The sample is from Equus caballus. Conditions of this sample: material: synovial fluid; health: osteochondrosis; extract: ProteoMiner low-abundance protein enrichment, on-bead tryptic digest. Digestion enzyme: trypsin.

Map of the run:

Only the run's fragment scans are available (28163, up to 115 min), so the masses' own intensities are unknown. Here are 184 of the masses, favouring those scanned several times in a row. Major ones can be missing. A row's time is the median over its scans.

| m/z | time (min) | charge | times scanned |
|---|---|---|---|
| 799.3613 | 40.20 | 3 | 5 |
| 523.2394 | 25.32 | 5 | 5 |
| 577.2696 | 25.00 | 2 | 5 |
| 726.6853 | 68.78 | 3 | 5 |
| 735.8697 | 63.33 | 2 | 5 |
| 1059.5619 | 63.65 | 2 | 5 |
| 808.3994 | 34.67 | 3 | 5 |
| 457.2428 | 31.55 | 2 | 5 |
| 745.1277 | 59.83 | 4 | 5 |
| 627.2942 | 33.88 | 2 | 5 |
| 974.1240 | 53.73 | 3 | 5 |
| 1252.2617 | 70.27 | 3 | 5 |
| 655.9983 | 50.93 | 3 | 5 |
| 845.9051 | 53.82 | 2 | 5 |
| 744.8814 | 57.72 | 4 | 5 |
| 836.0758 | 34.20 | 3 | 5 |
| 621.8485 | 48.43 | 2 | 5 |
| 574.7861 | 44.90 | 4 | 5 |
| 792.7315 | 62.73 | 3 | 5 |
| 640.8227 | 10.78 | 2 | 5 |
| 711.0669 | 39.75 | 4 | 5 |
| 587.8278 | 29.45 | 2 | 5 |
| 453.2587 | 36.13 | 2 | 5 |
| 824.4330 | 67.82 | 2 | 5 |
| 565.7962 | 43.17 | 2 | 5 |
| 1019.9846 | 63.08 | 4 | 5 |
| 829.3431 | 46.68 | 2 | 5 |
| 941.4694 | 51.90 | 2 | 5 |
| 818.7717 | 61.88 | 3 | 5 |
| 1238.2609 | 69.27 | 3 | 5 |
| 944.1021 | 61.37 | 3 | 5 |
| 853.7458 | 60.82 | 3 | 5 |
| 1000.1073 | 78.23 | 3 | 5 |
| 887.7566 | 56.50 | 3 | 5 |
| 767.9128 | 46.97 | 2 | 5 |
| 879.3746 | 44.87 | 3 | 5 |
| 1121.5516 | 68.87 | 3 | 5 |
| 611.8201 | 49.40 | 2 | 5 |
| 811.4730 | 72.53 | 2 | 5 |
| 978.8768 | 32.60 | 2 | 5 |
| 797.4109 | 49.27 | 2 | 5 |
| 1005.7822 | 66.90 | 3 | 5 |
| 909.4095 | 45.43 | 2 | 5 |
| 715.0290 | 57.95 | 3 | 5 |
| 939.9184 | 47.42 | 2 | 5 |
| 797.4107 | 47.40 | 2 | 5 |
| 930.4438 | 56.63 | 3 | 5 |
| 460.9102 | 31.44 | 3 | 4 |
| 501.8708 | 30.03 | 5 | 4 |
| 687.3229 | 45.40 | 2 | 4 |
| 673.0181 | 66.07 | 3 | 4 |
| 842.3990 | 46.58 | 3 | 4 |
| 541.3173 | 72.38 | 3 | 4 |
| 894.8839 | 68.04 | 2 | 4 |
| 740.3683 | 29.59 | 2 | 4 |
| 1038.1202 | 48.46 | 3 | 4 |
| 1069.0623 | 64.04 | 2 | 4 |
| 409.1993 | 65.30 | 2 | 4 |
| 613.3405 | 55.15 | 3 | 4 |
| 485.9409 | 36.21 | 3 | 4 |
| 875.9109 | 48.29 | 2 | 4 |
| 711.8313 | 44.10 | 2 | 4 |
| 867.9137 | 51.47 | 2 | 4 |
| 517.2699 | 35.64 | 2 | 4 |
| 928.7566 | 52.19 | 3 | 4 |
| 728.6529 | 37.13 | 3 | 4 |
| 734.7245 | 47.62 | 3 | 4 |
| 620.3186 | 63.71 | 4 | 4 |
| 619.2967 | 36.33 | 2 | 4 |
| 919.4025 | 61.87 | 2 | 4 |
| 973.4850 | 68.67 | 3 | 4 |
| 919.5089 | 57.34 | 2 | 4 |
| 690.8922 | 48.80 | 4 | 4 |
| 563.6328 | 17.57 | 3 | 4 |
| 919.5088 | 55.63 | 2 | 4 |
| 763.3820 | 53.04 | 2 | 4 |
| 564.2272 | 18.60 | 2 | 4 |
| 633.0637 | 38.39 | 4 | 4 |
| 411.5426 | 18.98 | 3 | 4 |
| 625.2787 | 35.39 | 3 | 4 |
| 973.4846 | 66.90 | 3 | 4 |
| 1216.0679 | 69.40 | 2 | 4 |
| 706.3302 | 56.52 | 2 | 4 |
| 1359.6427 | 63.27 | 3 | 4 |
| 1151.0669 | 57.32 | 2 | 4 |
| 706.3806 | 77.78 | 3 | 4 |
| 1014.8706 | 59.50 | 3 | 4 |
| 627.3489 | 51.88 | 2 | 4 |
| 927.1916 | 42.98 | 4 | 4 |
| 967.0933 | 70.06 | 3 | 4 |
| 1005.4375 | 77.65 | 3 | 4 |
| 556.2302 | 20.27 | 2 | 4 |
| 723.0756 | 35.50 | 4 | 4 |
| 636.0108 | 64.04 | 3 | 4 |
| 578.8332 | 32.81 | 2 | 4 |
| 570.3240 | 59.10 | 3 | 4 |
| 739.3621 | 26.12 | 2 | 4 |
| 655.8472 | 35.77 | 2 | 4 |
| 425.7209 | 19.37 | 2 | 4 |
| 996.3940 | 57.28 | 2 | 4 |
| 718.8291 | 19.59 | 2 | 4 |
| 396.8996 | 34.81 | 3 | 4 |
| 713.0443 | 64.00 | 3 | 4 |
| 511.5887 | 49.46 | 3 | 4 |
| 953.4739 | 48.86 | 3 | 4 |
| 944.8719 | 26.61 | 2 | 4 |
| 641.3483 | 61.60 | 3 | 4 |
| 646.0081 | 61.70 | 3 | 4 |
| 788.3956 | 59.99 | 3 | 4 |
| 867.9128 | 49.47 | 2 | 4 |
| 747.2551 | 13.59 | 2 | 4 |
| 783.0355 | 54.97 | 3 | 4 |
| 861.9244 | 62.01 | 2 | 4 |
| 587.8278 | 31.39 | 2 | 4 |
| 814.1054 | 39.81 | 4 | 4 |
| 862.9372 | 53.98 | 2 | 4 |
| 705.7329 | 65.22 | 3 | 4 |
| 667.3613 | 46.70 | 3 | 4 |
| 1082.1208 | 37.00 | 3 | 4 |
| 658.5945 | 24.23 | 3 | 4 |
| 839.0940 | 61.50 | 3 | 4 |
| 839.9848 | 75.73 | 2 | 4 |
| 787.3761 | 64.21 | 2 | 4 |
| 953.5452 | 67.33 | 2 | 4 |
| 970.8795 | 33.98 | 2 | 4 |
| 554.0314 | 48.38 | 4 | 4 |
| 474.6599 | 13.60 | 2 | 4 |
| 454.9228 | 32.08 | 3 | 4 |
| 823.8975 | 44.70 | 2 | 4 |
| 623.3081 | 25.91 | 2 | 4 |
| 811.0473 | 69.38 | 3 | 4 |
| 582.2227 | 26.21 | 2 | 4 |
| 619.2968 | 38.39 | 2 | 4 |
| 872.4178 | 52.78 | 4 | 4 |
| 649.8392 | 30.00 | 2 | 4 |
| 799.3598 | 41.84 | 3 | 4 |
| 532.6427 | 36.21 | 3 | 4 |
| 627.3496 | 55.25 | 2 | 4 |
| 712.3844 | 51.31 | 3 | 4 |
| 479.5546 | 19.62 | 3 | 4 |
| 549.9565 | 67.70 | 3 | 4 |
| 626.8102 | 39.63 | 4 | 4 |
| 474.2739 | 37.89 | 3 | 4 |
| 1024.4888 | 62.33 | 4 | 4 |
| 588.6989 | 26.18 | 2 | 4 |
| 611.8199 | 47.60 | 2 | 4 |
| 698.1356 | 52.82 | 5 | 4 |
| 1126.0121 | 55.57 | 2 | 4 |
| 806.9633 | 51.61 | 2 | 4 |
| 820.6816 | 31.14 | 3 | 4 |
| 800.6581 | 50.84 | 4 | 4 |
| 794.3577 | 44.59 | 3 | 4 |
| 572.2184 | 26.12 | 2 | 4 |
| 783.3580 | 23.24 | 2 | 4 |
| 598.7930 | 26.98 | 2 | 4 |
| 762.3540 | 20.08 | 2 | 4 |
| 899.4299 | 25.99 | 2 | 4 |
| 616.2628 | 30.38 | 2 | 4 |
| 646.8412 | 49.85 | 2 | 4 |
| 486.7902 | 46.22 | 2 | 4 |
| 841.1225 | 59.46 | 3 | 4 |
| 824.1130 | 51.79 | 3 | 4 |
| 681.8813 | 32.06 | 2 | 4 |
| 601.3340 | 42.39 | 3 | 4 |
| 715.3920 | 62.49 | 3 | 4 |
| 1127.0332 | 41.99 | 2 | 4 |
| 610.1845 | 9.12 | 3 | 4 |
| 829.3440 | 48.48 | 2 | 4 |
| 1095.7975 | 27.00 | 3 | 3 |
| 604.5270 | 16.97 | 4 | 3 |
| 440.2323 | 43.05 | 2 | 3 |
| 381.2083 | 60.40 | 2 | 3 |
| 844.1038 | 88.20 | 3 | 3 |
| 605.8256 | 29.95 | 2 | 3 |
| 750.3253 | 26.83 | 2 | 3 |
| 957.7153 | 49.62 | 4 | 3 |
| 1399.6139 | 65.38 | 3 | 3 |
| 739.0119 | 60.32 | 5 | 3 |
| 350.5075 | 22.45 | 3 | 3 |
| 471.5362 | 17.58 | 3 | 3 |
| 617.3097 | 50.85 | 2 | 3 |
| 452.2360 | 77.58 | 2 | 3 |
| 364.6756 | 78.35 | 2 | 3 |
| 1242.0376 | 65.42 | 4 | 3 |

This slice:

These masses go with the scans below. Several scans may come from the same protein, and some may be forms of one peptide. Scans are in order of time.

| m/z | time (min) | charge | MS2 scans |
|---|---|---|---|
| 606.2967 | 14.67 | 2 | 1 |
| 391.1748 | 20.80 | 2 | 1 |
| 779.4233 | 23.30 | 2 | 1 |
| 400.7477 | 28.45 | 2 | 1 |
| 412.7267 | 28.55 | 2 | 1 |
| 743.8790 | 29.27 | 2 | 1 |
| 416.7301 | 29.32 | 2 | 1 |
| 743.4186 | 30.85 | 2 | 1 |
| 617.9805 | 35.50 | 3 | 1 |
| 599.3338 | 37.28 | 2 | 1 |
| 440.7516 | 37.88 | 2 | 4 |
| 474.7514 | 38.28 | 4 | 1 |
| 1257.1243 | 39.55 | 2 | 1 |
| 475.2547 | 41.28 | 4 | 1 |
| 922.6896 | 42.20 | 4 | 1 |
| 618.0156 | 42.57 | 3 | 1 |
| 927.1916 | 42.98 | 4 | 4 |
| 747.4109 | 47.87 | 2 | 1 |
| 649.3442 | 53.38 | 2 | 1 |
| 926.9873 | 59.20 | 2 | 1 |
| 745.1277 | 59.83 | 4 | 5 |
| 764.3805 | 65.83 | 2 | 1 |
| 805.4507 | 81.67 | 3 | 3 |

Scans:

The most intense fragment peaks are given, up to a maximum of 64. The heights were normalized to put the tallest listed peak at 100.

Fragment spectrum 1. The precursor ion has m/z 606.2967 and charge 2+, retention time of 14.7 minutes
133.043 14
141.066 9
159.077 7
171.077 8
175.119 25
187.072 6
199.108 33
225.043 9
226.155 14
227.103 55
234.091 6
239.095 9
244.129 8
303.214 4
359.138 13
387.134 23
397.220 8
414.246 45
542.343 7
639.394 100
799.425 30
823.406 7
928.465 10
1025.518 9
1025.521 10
Sequence: ADPEC(cam)PKPAAR (prob. 99%)
Protein: Complement C3 (C3, A0A9L0RG95)
Matched peaks:
639.394,y6
227.103,internal PE
414.246,y4
199.108,internal PE-CO
799.425,y7
175.119,y1
387.134,internal PEC(cam)
226.155,internal PK
133.043,imm(C(cam))
928.465,y8
1025.521,y9
397.220,y4-NH3
542.343,y5
159.077,a2
187.072,b2

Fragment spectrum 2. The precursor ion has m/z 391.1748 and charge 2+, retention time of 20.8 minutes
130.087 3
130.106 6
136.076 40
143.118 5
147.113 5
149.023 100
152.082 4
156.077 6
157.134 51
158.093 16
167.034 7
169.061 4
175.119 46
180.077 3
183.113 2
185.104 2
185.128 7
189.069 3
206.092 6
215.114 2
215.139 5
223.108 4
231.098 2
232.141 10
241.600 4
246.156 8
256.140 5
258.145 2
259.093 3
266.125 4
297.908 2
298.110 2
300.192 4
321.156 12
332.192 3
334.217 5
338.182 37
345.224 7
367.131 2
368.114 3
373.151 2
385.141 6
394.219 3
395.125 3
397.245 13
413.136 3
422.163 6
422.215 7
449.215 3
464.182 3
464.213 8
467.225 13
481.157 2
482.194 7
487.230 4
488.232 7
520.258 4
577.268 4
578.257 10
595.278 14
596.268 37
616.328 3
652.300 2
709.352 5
Sequence: EGIPDAR with an aluminium ion in place of three protons (+23.958 Da); the site is not settled (prob. 90%)
Protein: Complement C3 (C3, A0A9L0RG95)
Matched peaks:
175.119,y1
158.093,y1-NH3
595.278,y5
578.257,y5-NH3
246.156,y2
482.194,y4
385.141,y3
169.061,b2-H2O
241.600,y4++
577.268,y5-H2O
464.182,y4-H2O
368.114,y3-NH3
652.300,y6
367.131,y3-H2O

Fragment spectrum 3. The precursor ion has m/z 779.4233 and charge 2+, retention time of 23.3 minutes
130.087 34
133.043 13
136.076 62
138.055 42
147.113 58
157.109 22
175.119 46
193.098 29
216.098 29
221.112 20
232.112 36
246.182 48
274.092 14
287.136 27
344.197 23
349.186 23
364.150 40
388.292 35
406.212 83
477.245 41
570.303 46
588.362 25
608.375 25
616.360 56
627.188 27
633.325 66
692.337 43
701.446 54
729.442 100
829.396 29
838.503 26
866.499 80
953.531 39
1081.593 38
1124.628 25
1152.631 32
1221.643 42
Sequence: RAQFILHSQAC(cam)VK (prob. 99%)
Protein: Complement C3 (C3, A0A9L0RG95)
Matched peaks:
729.442,b6
406.212,y3
866.499,b7
147.113,y1
616.360,b5
701.446,a6
246.182,y2
692.337,y6
477.245,y4
953.531,b8
1081.593,b9
130.087,y1-NH3
1152.631,b10
829.396,y7
216.098,internal SQ
287.136,internal SQA
838.503,a7
588.362,a5
1124.628,a10
133.043,imm(C(cam))

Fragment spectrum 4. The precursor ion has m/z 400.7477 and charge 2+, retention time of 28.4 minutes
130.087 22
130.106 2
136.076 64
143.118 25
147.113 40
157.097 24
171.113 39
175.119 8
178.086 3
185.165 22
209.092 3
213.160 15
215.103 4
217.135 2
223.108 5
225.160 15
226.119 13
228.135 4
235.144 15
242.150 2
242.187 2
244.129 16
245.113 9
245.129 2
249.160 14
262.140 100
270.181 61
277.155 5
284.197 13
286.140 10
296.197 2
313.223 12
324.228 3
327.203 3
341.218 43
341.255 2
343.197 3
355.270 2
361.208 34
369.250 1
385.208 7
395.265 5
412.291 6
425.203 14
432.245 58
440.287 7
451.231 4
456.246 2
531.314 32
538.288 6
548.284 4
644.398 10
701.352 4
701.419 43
Sequence: VGLVAVDK (prob. 75%) / VGIVAVDK (prob. 25%)
Leucine and isoleucine cannot be told apart here.
Protein: Complement C3 (C3, A0A9L0RG95)
Matched peaks for the first candidate:
262.140,y2
270.181,b3
432.245,y4
341.218,internal GLVA
701.419,y7
147.113,y1
171.113,internal GL
361.208,y3
531.314,y5
143.118,internal GL-CO
157.097,b2
130.087,y1-NH3
185.165,internal LV-CO
244.129,y2-H2O
213.160,internal LV
284.197,internal LVA
644.398,y6
286.140,internal AVD
245.113,y2-NH3
440.287,b5
385.208,internal VAVD
412.291,a5
215.103,internal VD
343.197,y3-H2O
341.255,a4
242.187,a3
369.250,b4

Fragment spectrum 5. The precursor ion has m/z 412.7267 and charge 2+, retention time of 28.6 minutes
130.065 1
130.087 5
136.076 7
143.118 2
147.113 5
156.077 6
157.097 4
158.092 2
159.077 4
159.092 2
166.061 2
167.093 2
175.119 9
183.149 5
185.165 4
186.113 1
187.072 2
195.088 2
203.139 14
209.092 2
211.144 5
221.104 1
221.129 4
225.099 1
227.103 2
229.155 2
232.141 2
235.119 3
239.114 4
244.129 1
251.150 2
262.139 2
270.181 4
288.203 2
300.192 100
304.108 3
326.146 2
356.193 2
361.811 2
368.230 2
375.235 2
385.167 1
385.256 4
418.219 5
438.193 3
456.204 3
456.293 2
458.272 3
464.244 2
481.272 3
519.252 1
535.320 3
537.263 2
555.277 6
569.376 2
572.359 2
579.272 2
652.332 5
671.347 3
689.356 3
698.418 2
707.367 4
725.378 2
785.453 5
Sequence: VGLVAVDK and an aluminium ion in place of three protons (+23.958 Da), position not fixed by the fragments (prob. 40%)
Protein: Complement C3 (C3, A0A9L0RG95), if the peptide is right
Matched peaks:
555.277,y5
130.087,y1-NH3
147.113,y1
707.367,y7-H2O
270.181,b3
157.097,b2
438.193,y4-H2O
456.204,y4
537.263,y5-H2O
725.378,y7
385.167,y3

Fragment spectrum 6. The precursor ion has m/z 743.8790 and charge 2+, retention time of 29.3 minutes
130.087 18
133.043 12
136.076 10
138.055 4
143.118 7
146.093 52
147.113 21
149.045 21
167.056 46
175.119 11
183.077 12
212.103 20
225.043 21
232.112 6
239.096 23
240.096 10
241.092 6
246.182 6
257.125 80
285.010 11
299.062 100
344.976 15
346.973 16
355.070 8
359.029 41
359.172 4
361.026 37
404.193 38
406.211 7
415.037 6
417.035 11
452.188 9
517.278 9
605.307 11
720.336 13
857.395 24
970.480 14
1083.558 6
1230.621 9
Sequence: (cam)-AQFILHDQAC(cam)VK (prob. 70%)
Protein: a variant or close relative of Complement C3 (C3, A0A9L0RG95), if the peptide is right
Matched peaks:
257.125,b2
404.193,b3
857.395,y7
147.113,y1
130.087,y1-NH3
970.480,y8
720.336,y6
133.043,imm(C(cam))
605.307,y5
240.096,b2-NH3
1230.621,y10
452.188,internal HDQA
517.278,b4
406.211,y3
1083.558,y9
246.182,y2

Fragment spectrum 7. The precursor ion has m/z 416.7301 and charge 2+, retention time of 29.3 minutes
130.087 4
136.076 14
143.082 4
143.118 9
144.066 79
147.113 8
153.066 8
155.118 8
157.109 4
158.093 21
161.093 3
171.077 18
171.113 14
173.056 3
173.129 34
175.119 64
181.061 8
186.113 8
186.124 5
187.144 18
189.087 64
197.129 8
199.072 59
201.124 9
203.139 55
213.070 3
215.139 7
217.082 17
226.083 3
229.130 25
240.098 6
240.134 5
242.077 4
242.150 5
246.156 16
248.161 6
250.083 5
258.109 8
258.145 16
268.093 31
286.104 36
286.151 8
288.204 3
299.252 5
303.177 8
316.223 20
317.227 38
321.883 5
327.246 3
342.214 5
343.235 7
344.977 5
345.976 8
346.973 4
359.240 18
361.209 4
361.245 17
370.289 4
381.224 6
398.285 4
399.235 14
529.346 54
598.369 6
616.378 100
Sequence: DTSLGLAR (prob. 99%)
Protein: a variant or close relative of Complement C3 (C3, A0A9L0RG95)
Matched peaks:
616.378,y6
189.087,a2
175.119,y1
199.072,b2-H2O
529.346,y5
286.104,b3-H2O
173.129,internal SL-CO
229.130,y2-NH3
158.093,y1-NH3
359.240,y3
217.082,b2
246.156,y2
258.145,internal SLG
399.235,y4-NH3
171.113,internal LG
201.124,internal SL
143.118,internal LG-CO
598.369,y6-H2O
240.134,internal SLG-H2O
342.214,y3-NH3
242.150,internal GLA
157.109,y1-H2O

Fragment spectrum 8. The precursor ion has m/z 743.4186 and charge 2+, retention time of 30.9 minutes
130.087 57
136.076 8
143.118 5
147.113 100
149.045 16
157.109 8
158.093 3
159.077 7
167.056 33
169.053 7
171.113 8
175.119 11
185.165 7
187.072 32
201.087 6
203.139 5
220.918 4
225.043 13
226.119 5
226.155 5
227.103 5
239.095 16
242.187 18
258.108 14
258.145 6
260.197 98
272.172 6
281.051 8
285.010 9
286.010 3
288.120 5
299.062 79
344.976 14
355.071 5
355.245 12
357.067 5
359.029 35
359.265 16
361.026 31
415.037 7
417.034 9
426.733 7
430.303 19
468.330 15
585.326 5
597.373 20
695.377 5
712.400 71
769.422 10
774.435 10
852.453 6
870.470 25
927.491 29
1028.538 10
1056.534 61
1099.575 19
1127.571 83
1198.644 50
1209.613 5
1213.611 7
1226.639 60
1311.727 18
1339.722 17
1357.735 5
Sequence: RVVIEDGTGEAVLK (prob. 99%)
Protein: Complement C3 (C3, A0A9L0RG95)
Matched peaks:
147.113,y1
260.197,y2
1127.571,b11
712.400,b6
1056.534,b10
1226.639,b12
130.087,y1-NH3
1198.644,a12
187.072,internal GE
927.491,b9
870.470,b8
597.373,b5
430.303,y4
1099.575,a11
1311.727,y13-H2O
242.187,y2-H2O
1339.722,b13
359.265,y3
468.330,b4
258.108,internal GEA
355.245,b3
1028.538,a10
774.435,y8
769.422,b7
171.113,internal AV
159.077,internal GT
426.733,b8-H2O++
852.453,b8-H2O
201.087,internal EA
1209.613,b12-NH3
143.118,internal AV-CO
695.377,b6-NH3
288.120,internal TGE

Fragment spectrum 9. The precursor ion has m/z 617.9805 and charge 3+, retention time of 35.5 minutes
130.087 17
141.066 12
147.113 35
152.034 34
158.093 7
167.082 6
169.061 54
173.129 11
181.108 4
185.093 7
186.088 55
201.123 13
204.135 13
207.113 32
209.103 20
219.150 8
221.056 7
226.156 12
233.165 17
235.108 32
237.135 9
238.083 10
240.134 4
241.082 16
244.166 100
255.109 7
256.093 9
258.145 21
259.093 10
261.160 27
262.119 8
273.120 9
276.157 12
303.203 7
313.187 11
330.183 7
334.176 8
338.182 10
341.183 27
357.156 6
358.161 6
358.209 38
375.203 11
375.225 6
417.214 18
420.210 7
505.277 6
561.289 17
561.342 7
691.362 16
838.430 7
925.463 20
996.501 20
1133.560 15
Sequence: GQSFVTVHASFGGTTVEK (prob. 99%)
Protein: Complement C3 (C3, A0A9L0RG95)
Matched peaks:
186.088,b2
169.061,b2-NH3
147.113,y1
258.145,y2-H2O
996.501,y10
925.463,y9
130.087,y1-NH3
691.362,y7
1133.560,y11
276.157,y2
338.182,internal TVH
273.120,b3
256.093,b3-NH3
262.119,internal FGG
334.176,internal SFV
420.210,b8-NH3++
255.109,b3-H2O
158.093,a2
838.430,y8
375.225,y3

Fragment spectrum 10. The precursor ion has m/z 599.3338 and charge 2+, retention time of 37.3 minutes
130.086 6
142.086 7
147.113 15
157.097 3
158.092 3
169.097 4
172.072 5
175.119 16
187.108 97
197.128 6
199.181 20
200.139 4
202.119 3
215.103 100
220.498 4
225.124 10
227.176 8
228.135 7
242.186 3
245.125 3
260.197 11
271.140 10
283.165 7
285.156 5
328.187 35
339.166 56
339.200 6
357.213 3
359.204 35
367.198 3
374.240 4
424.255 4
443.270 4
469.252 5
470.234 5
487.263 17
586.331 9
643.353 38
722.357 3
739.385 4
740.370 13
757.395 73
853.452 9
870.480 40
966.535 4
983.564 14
Sequence: DVLLNGVQPSR (prob. 99%)
Protein: Complement C3 (C3, A0A9L0RG95)
Matched peaks:
215.103,b2
187.108,a2
757.395,y7
870.480,y8
643.353,y6
359.204,y3
328.187,b3
199.181,internal LL-CO
487.263,y4
175.119,y1
983.564,y9
740.370,y7-NH3
271.140,internal NGV
586.331,y5
853.452,y8-NH3
227.176,internal LL
228.135,internal LN
172.072,internal NG
285.156,y5-NH3++
469.252,y4-H2O
470.234,y4-NH3
200.139,internal LN-CO
966.535,y9-NH3
739.385,y7-H2O
245.125,y2-NH3
158.092,y1-NH3
157.097,internal GV

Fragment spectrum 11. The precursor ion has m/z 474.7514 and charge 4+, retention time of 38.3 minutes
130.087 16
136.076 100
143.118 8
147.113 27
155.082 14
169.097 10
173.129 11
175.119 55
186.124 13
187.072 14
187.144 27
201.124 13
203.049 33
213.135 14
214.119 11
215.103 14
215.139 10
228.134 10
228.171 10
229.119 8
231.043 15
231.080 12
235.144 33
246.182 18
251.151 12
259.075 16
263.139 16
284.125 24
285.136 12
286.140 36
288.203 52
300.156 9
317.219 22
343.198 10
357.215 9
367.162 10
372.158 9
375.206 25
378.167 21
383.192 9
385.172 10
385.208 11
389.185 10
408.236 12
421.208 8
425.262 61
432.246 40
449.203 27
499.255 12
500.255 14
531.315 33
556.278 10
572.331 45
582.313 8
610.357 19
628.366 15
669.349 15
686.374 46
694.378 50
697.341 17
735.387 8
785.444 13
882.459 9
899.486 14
Sequence: M(ox)E(-h2o)LKPGETLNVNFHLR (prob. 85%)
Protein: a variant or close relative of Complement C3 (C3, A0A9L0RG95)
Matched peaks:
425.262,y3
175.119,y1
288.203,y2
686.374,y5
572.331,y4
284.125,internal PGE
259.075,b2
669.349,y5-NH3
500.255,b4
213.135,y3++
899.486,y7
785.444,y6
408.236,y3-NH3
231.080,a2
499.255,b9++
385.172,internal PGET
556.278,b10++
882.459,y7-NH3
372.158,b3

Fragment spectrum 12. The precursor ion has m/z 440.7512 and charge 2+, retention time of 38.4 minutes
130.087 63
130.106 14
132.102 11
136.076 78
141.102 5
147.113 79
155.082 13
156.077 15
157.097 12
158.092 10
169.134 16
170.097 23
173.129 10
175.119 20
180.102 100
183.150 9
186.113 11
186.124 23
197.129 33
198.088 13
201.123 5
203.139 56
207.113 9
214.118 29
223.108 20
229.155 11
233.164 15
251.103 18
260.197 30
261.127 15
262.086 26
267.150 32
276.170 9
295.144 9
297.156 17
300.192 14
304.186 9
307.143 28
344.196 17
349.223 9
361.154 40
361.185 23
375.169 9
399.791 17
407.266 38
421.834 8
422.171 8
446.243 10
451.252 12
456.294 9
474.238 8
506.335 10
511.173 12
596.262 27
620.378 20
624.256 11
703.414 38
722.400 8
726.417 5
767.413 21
Sequence: LM(ox)NVFLK (prob. 50%) / IM(ox)NVFLK (prob. 50%)
Leucine and isoleucine cannot be told apart here.
Protein: Complement C3 (C3, A0A9L0RG95)
Matched peaks for the first candidate:
147.113,y1
130.087,y1-NH3
361.154,internal M(ox)NV
407.266,y3
703.414,y6-CH4SO
197.129,b2-CH4SO
260.197,y2
361.185,internal NVF
767.413,y6
620.378,y5
261.127,b2
506.335,y4
446.243,a4
375.169,b3
474.238,b4

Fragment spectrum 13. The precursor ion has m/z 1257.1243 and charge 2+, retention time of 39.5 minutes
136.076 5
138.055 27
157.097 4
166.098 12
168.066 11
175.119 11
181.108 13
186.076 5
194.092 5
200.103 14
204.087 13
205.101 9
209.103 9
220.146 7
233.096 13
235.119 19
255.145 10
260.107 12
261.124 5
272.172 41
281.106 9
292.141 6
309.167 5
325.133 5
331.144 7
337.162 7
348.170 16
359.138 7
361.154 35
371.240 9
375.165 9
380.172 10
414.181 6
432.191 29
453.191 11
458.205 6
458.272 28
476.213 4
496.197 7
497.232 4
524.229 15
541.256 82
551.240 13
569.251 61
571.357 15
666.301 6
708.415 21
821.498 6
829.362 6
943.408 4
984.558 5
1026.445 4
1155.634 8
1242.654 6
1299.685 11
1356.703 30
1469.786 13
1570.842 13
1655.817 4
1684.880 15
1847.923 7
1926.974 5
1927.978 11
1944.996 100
Sequence: TMQAHPYNTLGGSGNYLHLSVPR (prob. 99%)
Protein: Complement C3 (C3, A0A9L0RG95)
Matched peaks:
1944.996,y18
541.256,a5
569.251,b5
272.172,y2
361.154,b3
1356.703,y13
432.191,b4
458.272,y4
708.415,y6
235.119,internal HP
571.357,y5
1684.880,y16
200.103,internal QA
551.240,b5-H2O
181.108,internal AH-CO
1570.842,y15
1469.786,y14
233.096,b2
260.107,internal MQ
1927.978,y18-NH3
1299.685,y12
175.119,y1
255.145,y2-NH3
375.165,internal PYN
205.101,a2
209.103,internal AH
371.240,y3
1155.634,y10
337.162,internal QAH
331.144,internal MQA
821.498,y7
414.181,b4-H2O
829.362,b7
1242.654,y11
666.301,b6
1926.974,y18-H2O
261.124,internal PY
984.558,y8
136.076,imm(Y)
1026.445,b9-H2O
943.408,b8
476.213,internal PYNT

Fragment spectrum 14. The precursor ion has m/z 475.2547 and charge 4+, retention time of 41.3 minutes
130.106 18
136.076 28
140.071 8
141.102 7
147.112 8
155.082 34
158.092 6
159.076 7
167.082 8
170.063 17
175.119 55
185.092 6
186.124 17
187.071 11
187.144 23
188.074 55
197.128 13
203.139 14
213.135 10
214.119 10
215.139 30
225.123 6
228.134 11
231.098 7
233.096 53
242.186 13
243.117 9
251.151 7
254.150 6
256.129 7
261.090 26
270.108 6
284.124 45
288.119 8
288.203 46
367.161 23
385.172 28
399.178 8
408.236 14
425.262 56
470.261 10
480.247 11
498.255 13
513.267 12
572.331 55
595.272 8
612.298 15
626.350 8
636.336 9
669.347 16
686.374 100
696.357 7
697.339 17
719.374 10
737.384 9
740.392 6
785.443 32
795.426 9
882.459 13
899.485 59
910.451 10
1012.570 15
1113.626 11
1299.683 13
Relative to scan 11, this peptide measures about 2.01 Da heavier. Recurring here: scan 11's y1, y2, y3, y3++, y4, y5, y6 and y7. Shifted by that mass: that scan's b2 to 261.090.
Sequence: MELKPGETLNVNFHLR (prob. 99%)
Protein: a variant or close relative of Complement C3 (C3, A0A9L0RG95)
Matched peaks:
686.374,y5
899.485,y7
425.262,y3
175.119,y1
572.331,y4
233.096,a2
288.203,y2
284.124,internal PGE
155.082,internal PG
785.443,y6
215.139,internal TL
385.172,internal PGET
261.090,b2
187.144,internal TL-CO
186.124,internal NV-CO
669.347,y5-NH3
1012.570,y8
612.298,internal PGETLN
408.236,y3-NH3
242.186,internal LK
197.128,internal TL-H2O
882.459,y7-NH3
1299.683,y11
498.255,internal PGETL
228.134,internal LN
1113.626,y9
187.071,internal GE
214.119,internal NV
213.135,y3++
399.178,internal NFH
288.119,internal GET
251.151,internal HL
159.076,internal GE-CO
231.098,internal ET
158.092,y1-NH3
270.108,internal GET-H2O

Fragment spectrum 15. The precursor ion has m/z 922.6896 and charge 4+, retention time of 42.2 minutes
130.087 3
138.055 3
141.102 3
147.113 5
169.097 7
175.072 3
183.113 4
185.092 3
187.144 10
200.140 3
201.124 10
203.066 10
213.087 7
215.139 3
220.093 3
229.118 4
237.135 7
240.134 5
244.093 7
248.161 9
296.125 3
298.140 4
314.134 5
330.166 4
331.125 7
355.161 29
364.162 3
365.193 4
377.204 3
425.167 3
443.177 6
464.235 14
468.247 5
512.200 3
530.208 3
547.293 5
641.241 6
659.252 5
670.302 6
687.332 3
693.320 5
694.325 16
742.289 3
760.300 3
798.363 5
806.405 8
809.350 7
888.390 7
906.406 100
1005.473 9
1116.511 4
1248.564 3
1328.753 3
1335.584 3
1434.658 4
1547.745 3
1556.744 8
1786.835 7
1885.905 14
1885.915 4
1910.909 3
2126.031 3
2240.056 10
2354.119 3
Sequence: TLDPEHLGQN(-nh3)GVQREEVPAADLSDQVPDTESETK (prob. 40%) / TLDPEHLGQ(-nh3)NGVQREEVPAADLSDQVPDTESETK (prob. 15%) / TLDPEHLGQNGVQ(-nh3)REEVPAADLSDQVPDTESETK (prob. 15%)
The peaks do not settle the modification site.
Protein: Complement C3 (C3, A0A9L0RG95), if the peptide is right
Matched peaks for the first candidate:
906.406,y8
355.161,internal PAAD
694.325,y6
1885.905,b17
464.235,y4
201.124,internal LS
2240.056,b21
203.066,internal SD
187.144,a2
248.161,y2
1005.473,y9
806.405,b7
169.097,internal PA
809.350,y7
888.390,y8-H2O
244.093,internal DQ
331.125,internal SDQ
1786.835,b16
213.087,internal DP
443.177,internal PDTE
659.252,internal PDTESE
693.320,b6
147.113,y1
314.134,internal PDT
468.247,internal PAADL
240.134,internal PAA
1116.511,y10-NH3
330.166,b3
183.113,internal LS-H2O
229.118,internal LD
215.139,b2
364.162,internal PEH
296.125,internal PDT-H2O
1335.584,y12
141.102,internal PA-CO
1248.564,y11
530.208,internal PDTES
185.092,internal DP-CO
130.087,y1-NH3
175.072,internal SD-CO
377.204,y3

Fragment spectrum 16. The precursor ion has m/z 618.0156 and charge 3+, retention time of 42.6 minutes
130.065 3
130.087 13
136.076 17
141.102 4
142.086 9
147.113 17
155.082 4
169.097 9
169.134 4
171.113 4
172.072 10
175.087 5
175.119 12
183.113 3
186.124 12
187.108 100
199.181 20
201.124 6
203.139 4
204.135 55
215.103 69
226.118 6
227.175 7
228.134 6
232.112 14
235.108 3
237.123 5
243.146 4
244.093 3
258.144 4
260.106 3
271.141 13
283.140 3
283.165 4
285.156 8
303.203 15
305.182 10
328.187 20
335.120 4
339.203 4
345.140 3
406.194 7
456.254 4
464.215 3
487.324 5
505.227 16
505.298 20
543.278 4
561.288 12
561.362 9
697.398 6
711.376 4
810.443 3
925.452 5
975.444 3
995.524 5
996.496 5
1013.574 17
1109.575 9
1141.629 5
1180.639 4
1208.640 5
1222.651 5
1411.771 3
Against scan 10, this peptide measures about 654.37 Da heavier. Shared peaks include scan 10's b2 and b3. Shifted by that mass: that scan's y3 to 1013.574 (y10 here), y4 to 1141.629 (y11 here), y7 to 1411.771 (y14 here).
Sequence: DVLLNGVQPSRADALVGK (prob. 99%)
Protein: Complement C3 (C3, A0A9L0RG95)
Matched peaks:
187.108,a2
215.103,b2
204.135,y2
328.187,b3
199.181,internal LL-CO
1013.574,y10
147.113,y1
303.203,y3
130.087,y1-NH3
271.141,internal NGV
186.124,y2-H2O
172.072,internal NG
285.156,internal LNG
227.175,internal LL
226.118,internal QP
228.134,internal LN
487.324,y5
1141.629,y11
1411.771,y14

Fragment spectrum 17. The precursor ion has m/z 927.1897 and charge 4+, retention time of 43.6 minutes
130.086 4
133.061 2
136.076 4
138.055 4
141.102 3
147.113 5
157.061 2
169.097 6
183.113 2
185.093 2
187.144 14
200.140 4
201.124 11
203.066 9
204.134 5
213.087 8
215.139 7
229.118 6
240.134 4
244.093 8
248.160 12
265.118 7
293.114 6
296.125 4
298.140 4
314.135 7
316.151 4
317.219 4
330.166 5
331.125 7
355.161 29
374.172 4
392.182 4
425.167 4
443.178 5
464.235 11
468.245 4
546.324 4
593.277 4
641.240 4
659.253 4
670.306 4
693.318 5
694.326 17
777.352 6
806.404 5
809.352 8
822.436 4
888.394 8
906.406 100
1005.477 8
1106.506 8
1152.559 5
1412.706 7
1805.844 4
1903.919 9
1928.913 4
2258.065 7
Sequence: TLDPEHLGQN(deam)GVQREEVPAADLSDQVPDTESETK (prob. 85%) / TLDPEHLGQ(deam)NGVQREEVPAADLSDQVPDTESETK (prob. 5%)
The peaks do not settle the modification site.
Protein: Complement C3 (C3, A0A9L0RG95)
Matched peaks for the first candidate:
906.406,y8
355.161,internal PAAD
694.326,y6
187.144,a2
248.160,y2
464.235,y4
201.124,internal LS
203.066,internal SD
1903.919,b17
244.093,internal QN(deam)
213.087,internal DP
1005.477,y9
809.352,y7
1106.506,b10
888.394,y8-H2O
314.135,internal PDT
215.139,b2
331.125,internal SDQ
2258.065,b21
169.097,internal PA
229.118,internal LD
806.404,b7
693.318,b6
330.166,b3
443.178,internal PDTE
147.113,y1
296.125,internal PDT-H2O
593.277,y5
240.134,internal PAA
298.140,internal DLS-H2O
659.253,internal PDTESE
468.245,internal PAADL
316.151,internal DLS
130.086,y1-NH3
141.102,internal PA-CO
185.093,internal DP-CO
183.113,internal LS-H2O

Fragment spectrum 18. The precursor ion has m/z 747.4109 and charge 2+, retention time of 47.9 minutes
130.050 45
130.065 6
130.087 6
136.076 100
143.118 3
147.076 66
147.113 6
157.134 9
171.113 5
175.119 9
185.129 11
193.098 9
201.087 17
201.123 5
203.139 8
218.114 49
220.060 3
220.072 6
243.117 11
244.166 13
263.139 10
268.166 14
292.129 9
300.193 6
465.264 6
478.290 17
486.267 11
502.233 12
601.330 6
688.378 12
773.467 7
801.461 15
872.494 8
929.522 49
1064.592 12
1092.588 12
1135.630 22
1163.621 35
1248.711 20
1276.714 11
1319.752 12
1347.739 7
Sequence: RPYTVAIAGYALAQ (prob. 99%)
Protein: a variant or close relative of Complement C3 (C3, A0A9L0RG95)
Matched peaks:
136.076,imm(Y)
147.076,y1
929.522,b9
218.114,y2
130.050,y1-NH3
1163.621,b11
1135.630,a11
1248.711,a12
201.087,y2-NH3
801.461,b7
688.378,b6
1319.752,a13
1092.588,b10
1064.592,a10
185.129,internal AI
1276.714,b12
157.134,internal AI-CO
292.129,internal AGY
872.494,b8
773.467,a7
1347.739,b13
465.264,b9++
171.113,internal VA
201.123,internal TV
143.118,internal VA-CO

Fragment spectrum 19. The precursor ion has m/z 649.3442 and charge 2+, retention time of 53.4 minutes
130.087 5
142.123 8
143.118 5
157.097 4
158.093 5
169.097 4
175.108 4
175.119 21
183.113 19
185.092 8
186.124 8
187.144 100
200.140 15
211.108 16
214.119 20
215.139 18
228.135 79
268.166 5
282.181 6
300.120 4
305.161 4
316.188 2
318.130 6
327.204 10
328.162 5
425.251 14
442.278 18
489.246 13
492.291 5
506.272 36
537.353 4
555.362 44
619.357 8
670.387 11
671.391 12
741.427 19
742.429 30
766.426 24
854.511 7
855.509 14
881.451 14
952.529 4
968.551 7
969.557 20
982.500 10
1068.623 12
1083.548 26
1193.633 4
Sequence: TITTDFIPSFR (prob. 99%)
Protein: Complement C3 (C3, A0A9L0RG95)
Matched peaks:
187.144,a2
506.272,y4
1083.548,y9
766.426,y6
175.119,y1
215.139,b2
881.451,y7
489.246,y4-NH3
982.500,y8
619.357,y5
318.130,internal TTD
158.093,y1-NH3
300.120,internal TTD-H2O
305.161,y2-NH3
316.188,b3

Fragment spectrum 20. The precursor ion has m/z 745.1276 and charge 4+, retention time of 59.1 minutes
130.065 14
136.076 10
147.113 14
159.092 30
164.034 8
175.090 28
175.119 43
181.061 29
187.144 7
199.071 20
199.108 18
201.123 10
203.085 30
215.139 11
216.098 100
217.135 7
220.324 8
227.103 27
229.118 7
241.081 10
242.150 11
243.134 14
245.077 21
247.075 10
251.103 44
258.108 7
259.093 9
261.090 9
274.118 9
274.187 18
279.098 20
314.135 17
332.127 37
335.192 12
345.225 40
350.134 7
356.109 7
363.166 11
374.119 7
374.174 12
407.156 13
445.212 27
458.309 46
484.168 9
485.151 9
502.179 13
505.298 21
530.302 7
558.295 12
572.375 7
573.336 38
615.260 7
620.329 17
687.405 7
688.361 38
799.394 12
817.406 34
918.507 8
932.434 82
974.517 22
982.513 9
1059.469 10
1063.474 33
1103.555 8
Sequence: SQFPESWLWTIEELKEPEKN(deam)GISTK (prob. 90%)
Protein: Complement C3 (C3, A0A9L0RG95)
Matched peaks:
216.098,b2
159.092,y3-H2O++
974.517,y9
505.298,y5
199.071,b2-NH3
314.135,internal PES
620.329,y6
147.113,y1
374.174,internal FPE
335.192,y3
363.166,b3
1103.555,y10

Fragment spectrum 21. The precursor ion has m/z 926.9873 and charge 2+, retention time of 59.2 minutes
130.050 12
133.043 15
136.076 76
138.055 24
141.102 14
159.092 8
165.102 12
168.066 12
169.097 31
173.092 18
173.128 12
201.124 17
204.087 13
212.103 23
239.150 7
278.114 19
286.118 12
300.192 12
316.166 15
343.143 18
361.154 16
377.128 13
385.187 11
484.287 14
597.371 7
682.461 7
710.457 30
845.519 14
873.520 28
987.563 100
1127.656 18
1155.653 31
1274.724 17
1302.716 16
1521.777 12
Sequence: VRVELLYNPAFC(cam)SLAT (prob. 90%)
Protein: Complement C3 (C3, A0A9L0RG95)
Matched peaks:
987.563,b8
136.076,imm(Y)
1155.653,b10
169.097,internal PA
710.457,b6
873.520,b7
212.103,internal NP
278.114,internal YN
173.092,y2-H2O
1127.656,a10
343.143,internal C(cam)SL-H2O
1274.724,a11
201.124,internal SL
361.154,internal C(cam)SL
1302.716,b11
316.166,internal PAF
133.043,imm(C(cam))
141.102,internal PA-CO
845.519,a7
484.287,b4
173.128,internal SL-CO
239.150,b2-NH3
597.371,b5
682.461,a6

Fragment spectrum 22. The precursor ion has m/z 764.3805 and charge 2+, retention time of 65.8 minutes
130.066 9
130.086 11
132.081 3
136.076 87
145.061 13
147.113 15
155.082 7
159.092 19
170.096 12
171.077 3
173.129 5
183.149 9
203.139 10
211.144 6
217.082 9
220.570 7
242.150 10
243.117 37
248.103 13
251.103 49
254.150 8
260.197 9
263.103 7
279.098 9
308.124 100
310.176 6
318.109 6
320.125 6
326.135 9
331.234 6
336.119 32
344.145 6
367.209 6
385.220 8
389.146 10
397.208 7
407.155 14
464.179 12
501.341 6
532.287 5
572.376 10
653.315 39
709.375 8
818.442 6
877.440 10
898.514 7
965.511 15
Sequence: (cam)-DYAGVFMDAGLALK (prob. 60%) / D(cam)YAGVFMDAGLALK (prob. 10%)
The peaks do not settle the modification site.
Protein: Complement C3 (C3, A0A9L0RG95), if the peptide is right
Matched peaks for the first candidate:
308.124,a2
136.076,imm(Y)
336.119,b2
147.113,y1
965.511,y9
407.155,b3
145.061,a1
464.179,b4
130.086,y1-NH3
389.146,b3-H2O
242.150,internal AGL
572.376,y6
260.197,y2
331.234,y3
501.341,y5
318.109,b2-H2O
818.442,y8

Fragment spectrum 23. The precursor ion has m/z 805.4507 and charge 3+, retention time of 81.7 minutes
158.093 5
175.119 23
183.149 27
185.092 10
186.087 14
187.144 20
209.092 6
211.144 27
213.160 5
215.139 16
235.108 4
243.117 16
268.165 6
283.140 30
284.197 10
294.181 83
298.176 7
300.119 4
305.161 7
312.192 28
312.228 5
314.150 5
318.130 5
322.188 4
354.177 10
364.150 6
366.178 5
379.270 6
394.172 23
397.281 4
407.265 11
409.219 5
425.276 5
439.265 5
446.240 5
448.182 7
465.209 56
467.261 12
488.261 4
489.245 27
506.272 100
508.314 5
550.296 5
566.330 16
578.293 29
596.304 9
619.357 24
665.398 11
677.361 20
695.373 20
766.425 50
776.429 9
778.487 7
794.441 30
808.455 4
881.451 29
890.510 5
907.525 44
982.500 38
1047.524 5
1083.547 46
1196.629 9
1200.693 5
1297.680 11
Compared with scan 19, this peptide measures about 1116.66 Da heavier. Recurring here: scan 19's y1, y4, y5, y6, y7, y8 and y9.
Sequence: EPGQALVVLPLTITTDFIPSFR (prob. 99%)
Protein: Complement C3 (C3, A0A9L0RG95)
Matched peaks:
506.272,y4
294.181,internal PLT-H2O
465.209,b5-H2O
766.425,y6
1083.547,y9
907.525,b9
982.500,y8
283.140,internal PGQ
794.441,b8
881.451,y7
578.293,b6-H2O
312.192,internal PLT
489.245,y4-NH3
183.149,internal LP-CO
211.144,internal LP
619.357,y5
175.119,y1
394.172,b4-H2O
695.373,b7
187.144,internal LT-CO
677.361,b7-H2O
215.139,internal LT
566.330,internal PGQALV
186.087,internal GQ
467.261,internal PGQAL
1297.680,y11
354.177,internal PGQA
185.092,internal PS
284.197,internal ALV
776.429,b8-H2O
596.304,b6
1196.629,y10
305.161,y2-NH3
298.176,internal IPS
209.092,b2-H2O
364.150,internal TDF
213.160,internal LV
318.130,internal TTD
409.219,y3
425.276,internal LPLT
1200.693,b12-H2O
158.093,y1-NH3
312.228,internal LVV
300.119,internal TTD-H2O
488.261,y4-H2O
322.188,y2
235.108,internal SF

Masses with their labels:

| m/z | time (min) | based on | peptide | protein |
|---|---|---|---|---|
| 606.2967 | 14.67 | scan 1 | ADPEC(cam)PKPAAR | Complement C3 (A0A9L0RG95) |
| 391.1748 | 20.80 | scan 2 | EGIPDAR, carrying an aluminium ion in place of three protons (+23.958 Da) at an undetermined site | Complement C3 (A0A9L0RG95) |
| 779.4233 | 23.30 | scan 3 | RAQFILHSQAC(cam)VK | Complement C3 (A0A9L0RG95) |
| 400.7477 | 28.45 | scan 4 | VGLVAVDK (I or L uncertain) | Complement C3 (A0A9L0RG95) |
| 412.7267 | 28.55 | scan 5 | VGLVAVDK with an aluminium ion in place of three protons (+23.958 Da) (unlocalised) (only a guess) | Complement C3 (A0A9L0RG95), if the peptide is right |
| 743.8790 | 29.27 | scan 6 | (cam)-AQFILHDQAC(cam)VK (uncertain) | a variant or close relative of Complement C3 (A0A9L0RG95), if the peptide is right |
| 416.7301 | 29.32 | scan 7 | DTSLGLAR | a variant or close relative of Complement C3 (A0A9L0RG95) |
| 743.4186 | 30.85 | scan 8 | RVVIEDGTGEAVLK | Complement C3 (A0A9L0RG95) |
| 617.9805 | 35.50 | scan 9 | GQSFVTVHASFGGTTVEK | Complement C3 (A0A9L0RG95) |
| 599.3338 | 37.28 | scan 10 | DVLLNGVQPSR | Complement C3 (A0A9L0RG95) |
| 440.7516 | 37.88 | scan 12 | LM(ox)NVFLK (I or L uncertain) | Complement C3 (A0A9L0RG95) |
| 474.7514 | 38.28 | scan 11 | M(ox)E(-h2o)LKPGETLNVNFHLR | a variant or close relative of Complement C3 (A0A9L0RG95) |
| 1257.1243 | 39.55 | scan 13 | TMQAHPYNTLGGSGNYLHLSVPR | Complement C3 (A0A9L0RG95) |
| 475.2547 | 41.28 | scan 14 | MELKPGETLNVNFHLR | a variant or close relative of Complement C3 (A0A9L0RG95) |
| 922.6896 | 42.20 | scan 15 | TLDPEHLGQN(-nh3)GVQREEVPAADLSDQVPDTESETK (only a guess) | Complement C3 (A0A9L0RG95), if the peptide is right |
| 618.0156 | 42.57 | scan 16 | DVLLNGVQPSRADALVGK | Complement C3 (A0A9L0RG95) |
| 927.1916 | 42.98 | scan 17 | TLDPEHLGQN(deam)GVQREEVPAADLSDQVPDTESETK (site uncertain) | Complement C3 (A0A9L0RG95) |
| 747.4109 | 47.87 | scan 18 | RPYTVAIAGYALAQ | a variant or close relative of Complement C3 (A0A9L0RG95) |
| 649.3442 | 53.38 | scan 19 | TITTDFIPSFR | Complement C3 (A0A9L0RG95) |
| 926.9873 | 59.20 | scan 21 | VRVELLYNPAFC(cam)SLAT | Complement C3 (A0A9L0RG95) |
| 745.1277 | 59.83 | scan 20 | SQFPESWLWTIEELKEPEKN(deam)GISTK | Complement C3 (A0A9L0RG95) |
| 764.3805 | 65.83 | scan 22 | (cam)-DYAGVFMDAGLALK (uncertain) | Complement C3 (A0A9L0RG95), if the peptide is right |
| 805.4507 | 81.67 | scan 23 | EPGQALVVLPLTITTDFIPSFR | Complement C3 (A0A9L0RG95) |

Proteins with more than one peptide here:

- Scans 1, 2, 3, 4, 7, 8, 9, 10, 11, 12, 13, 14, 16, 17, 18, 19, 20, 21 and 23: 18 peptides of Complement C3 (C3, A0A9L0RG95) or of its close relatives. Scans 5, 6, 15 and 22 may belong here too.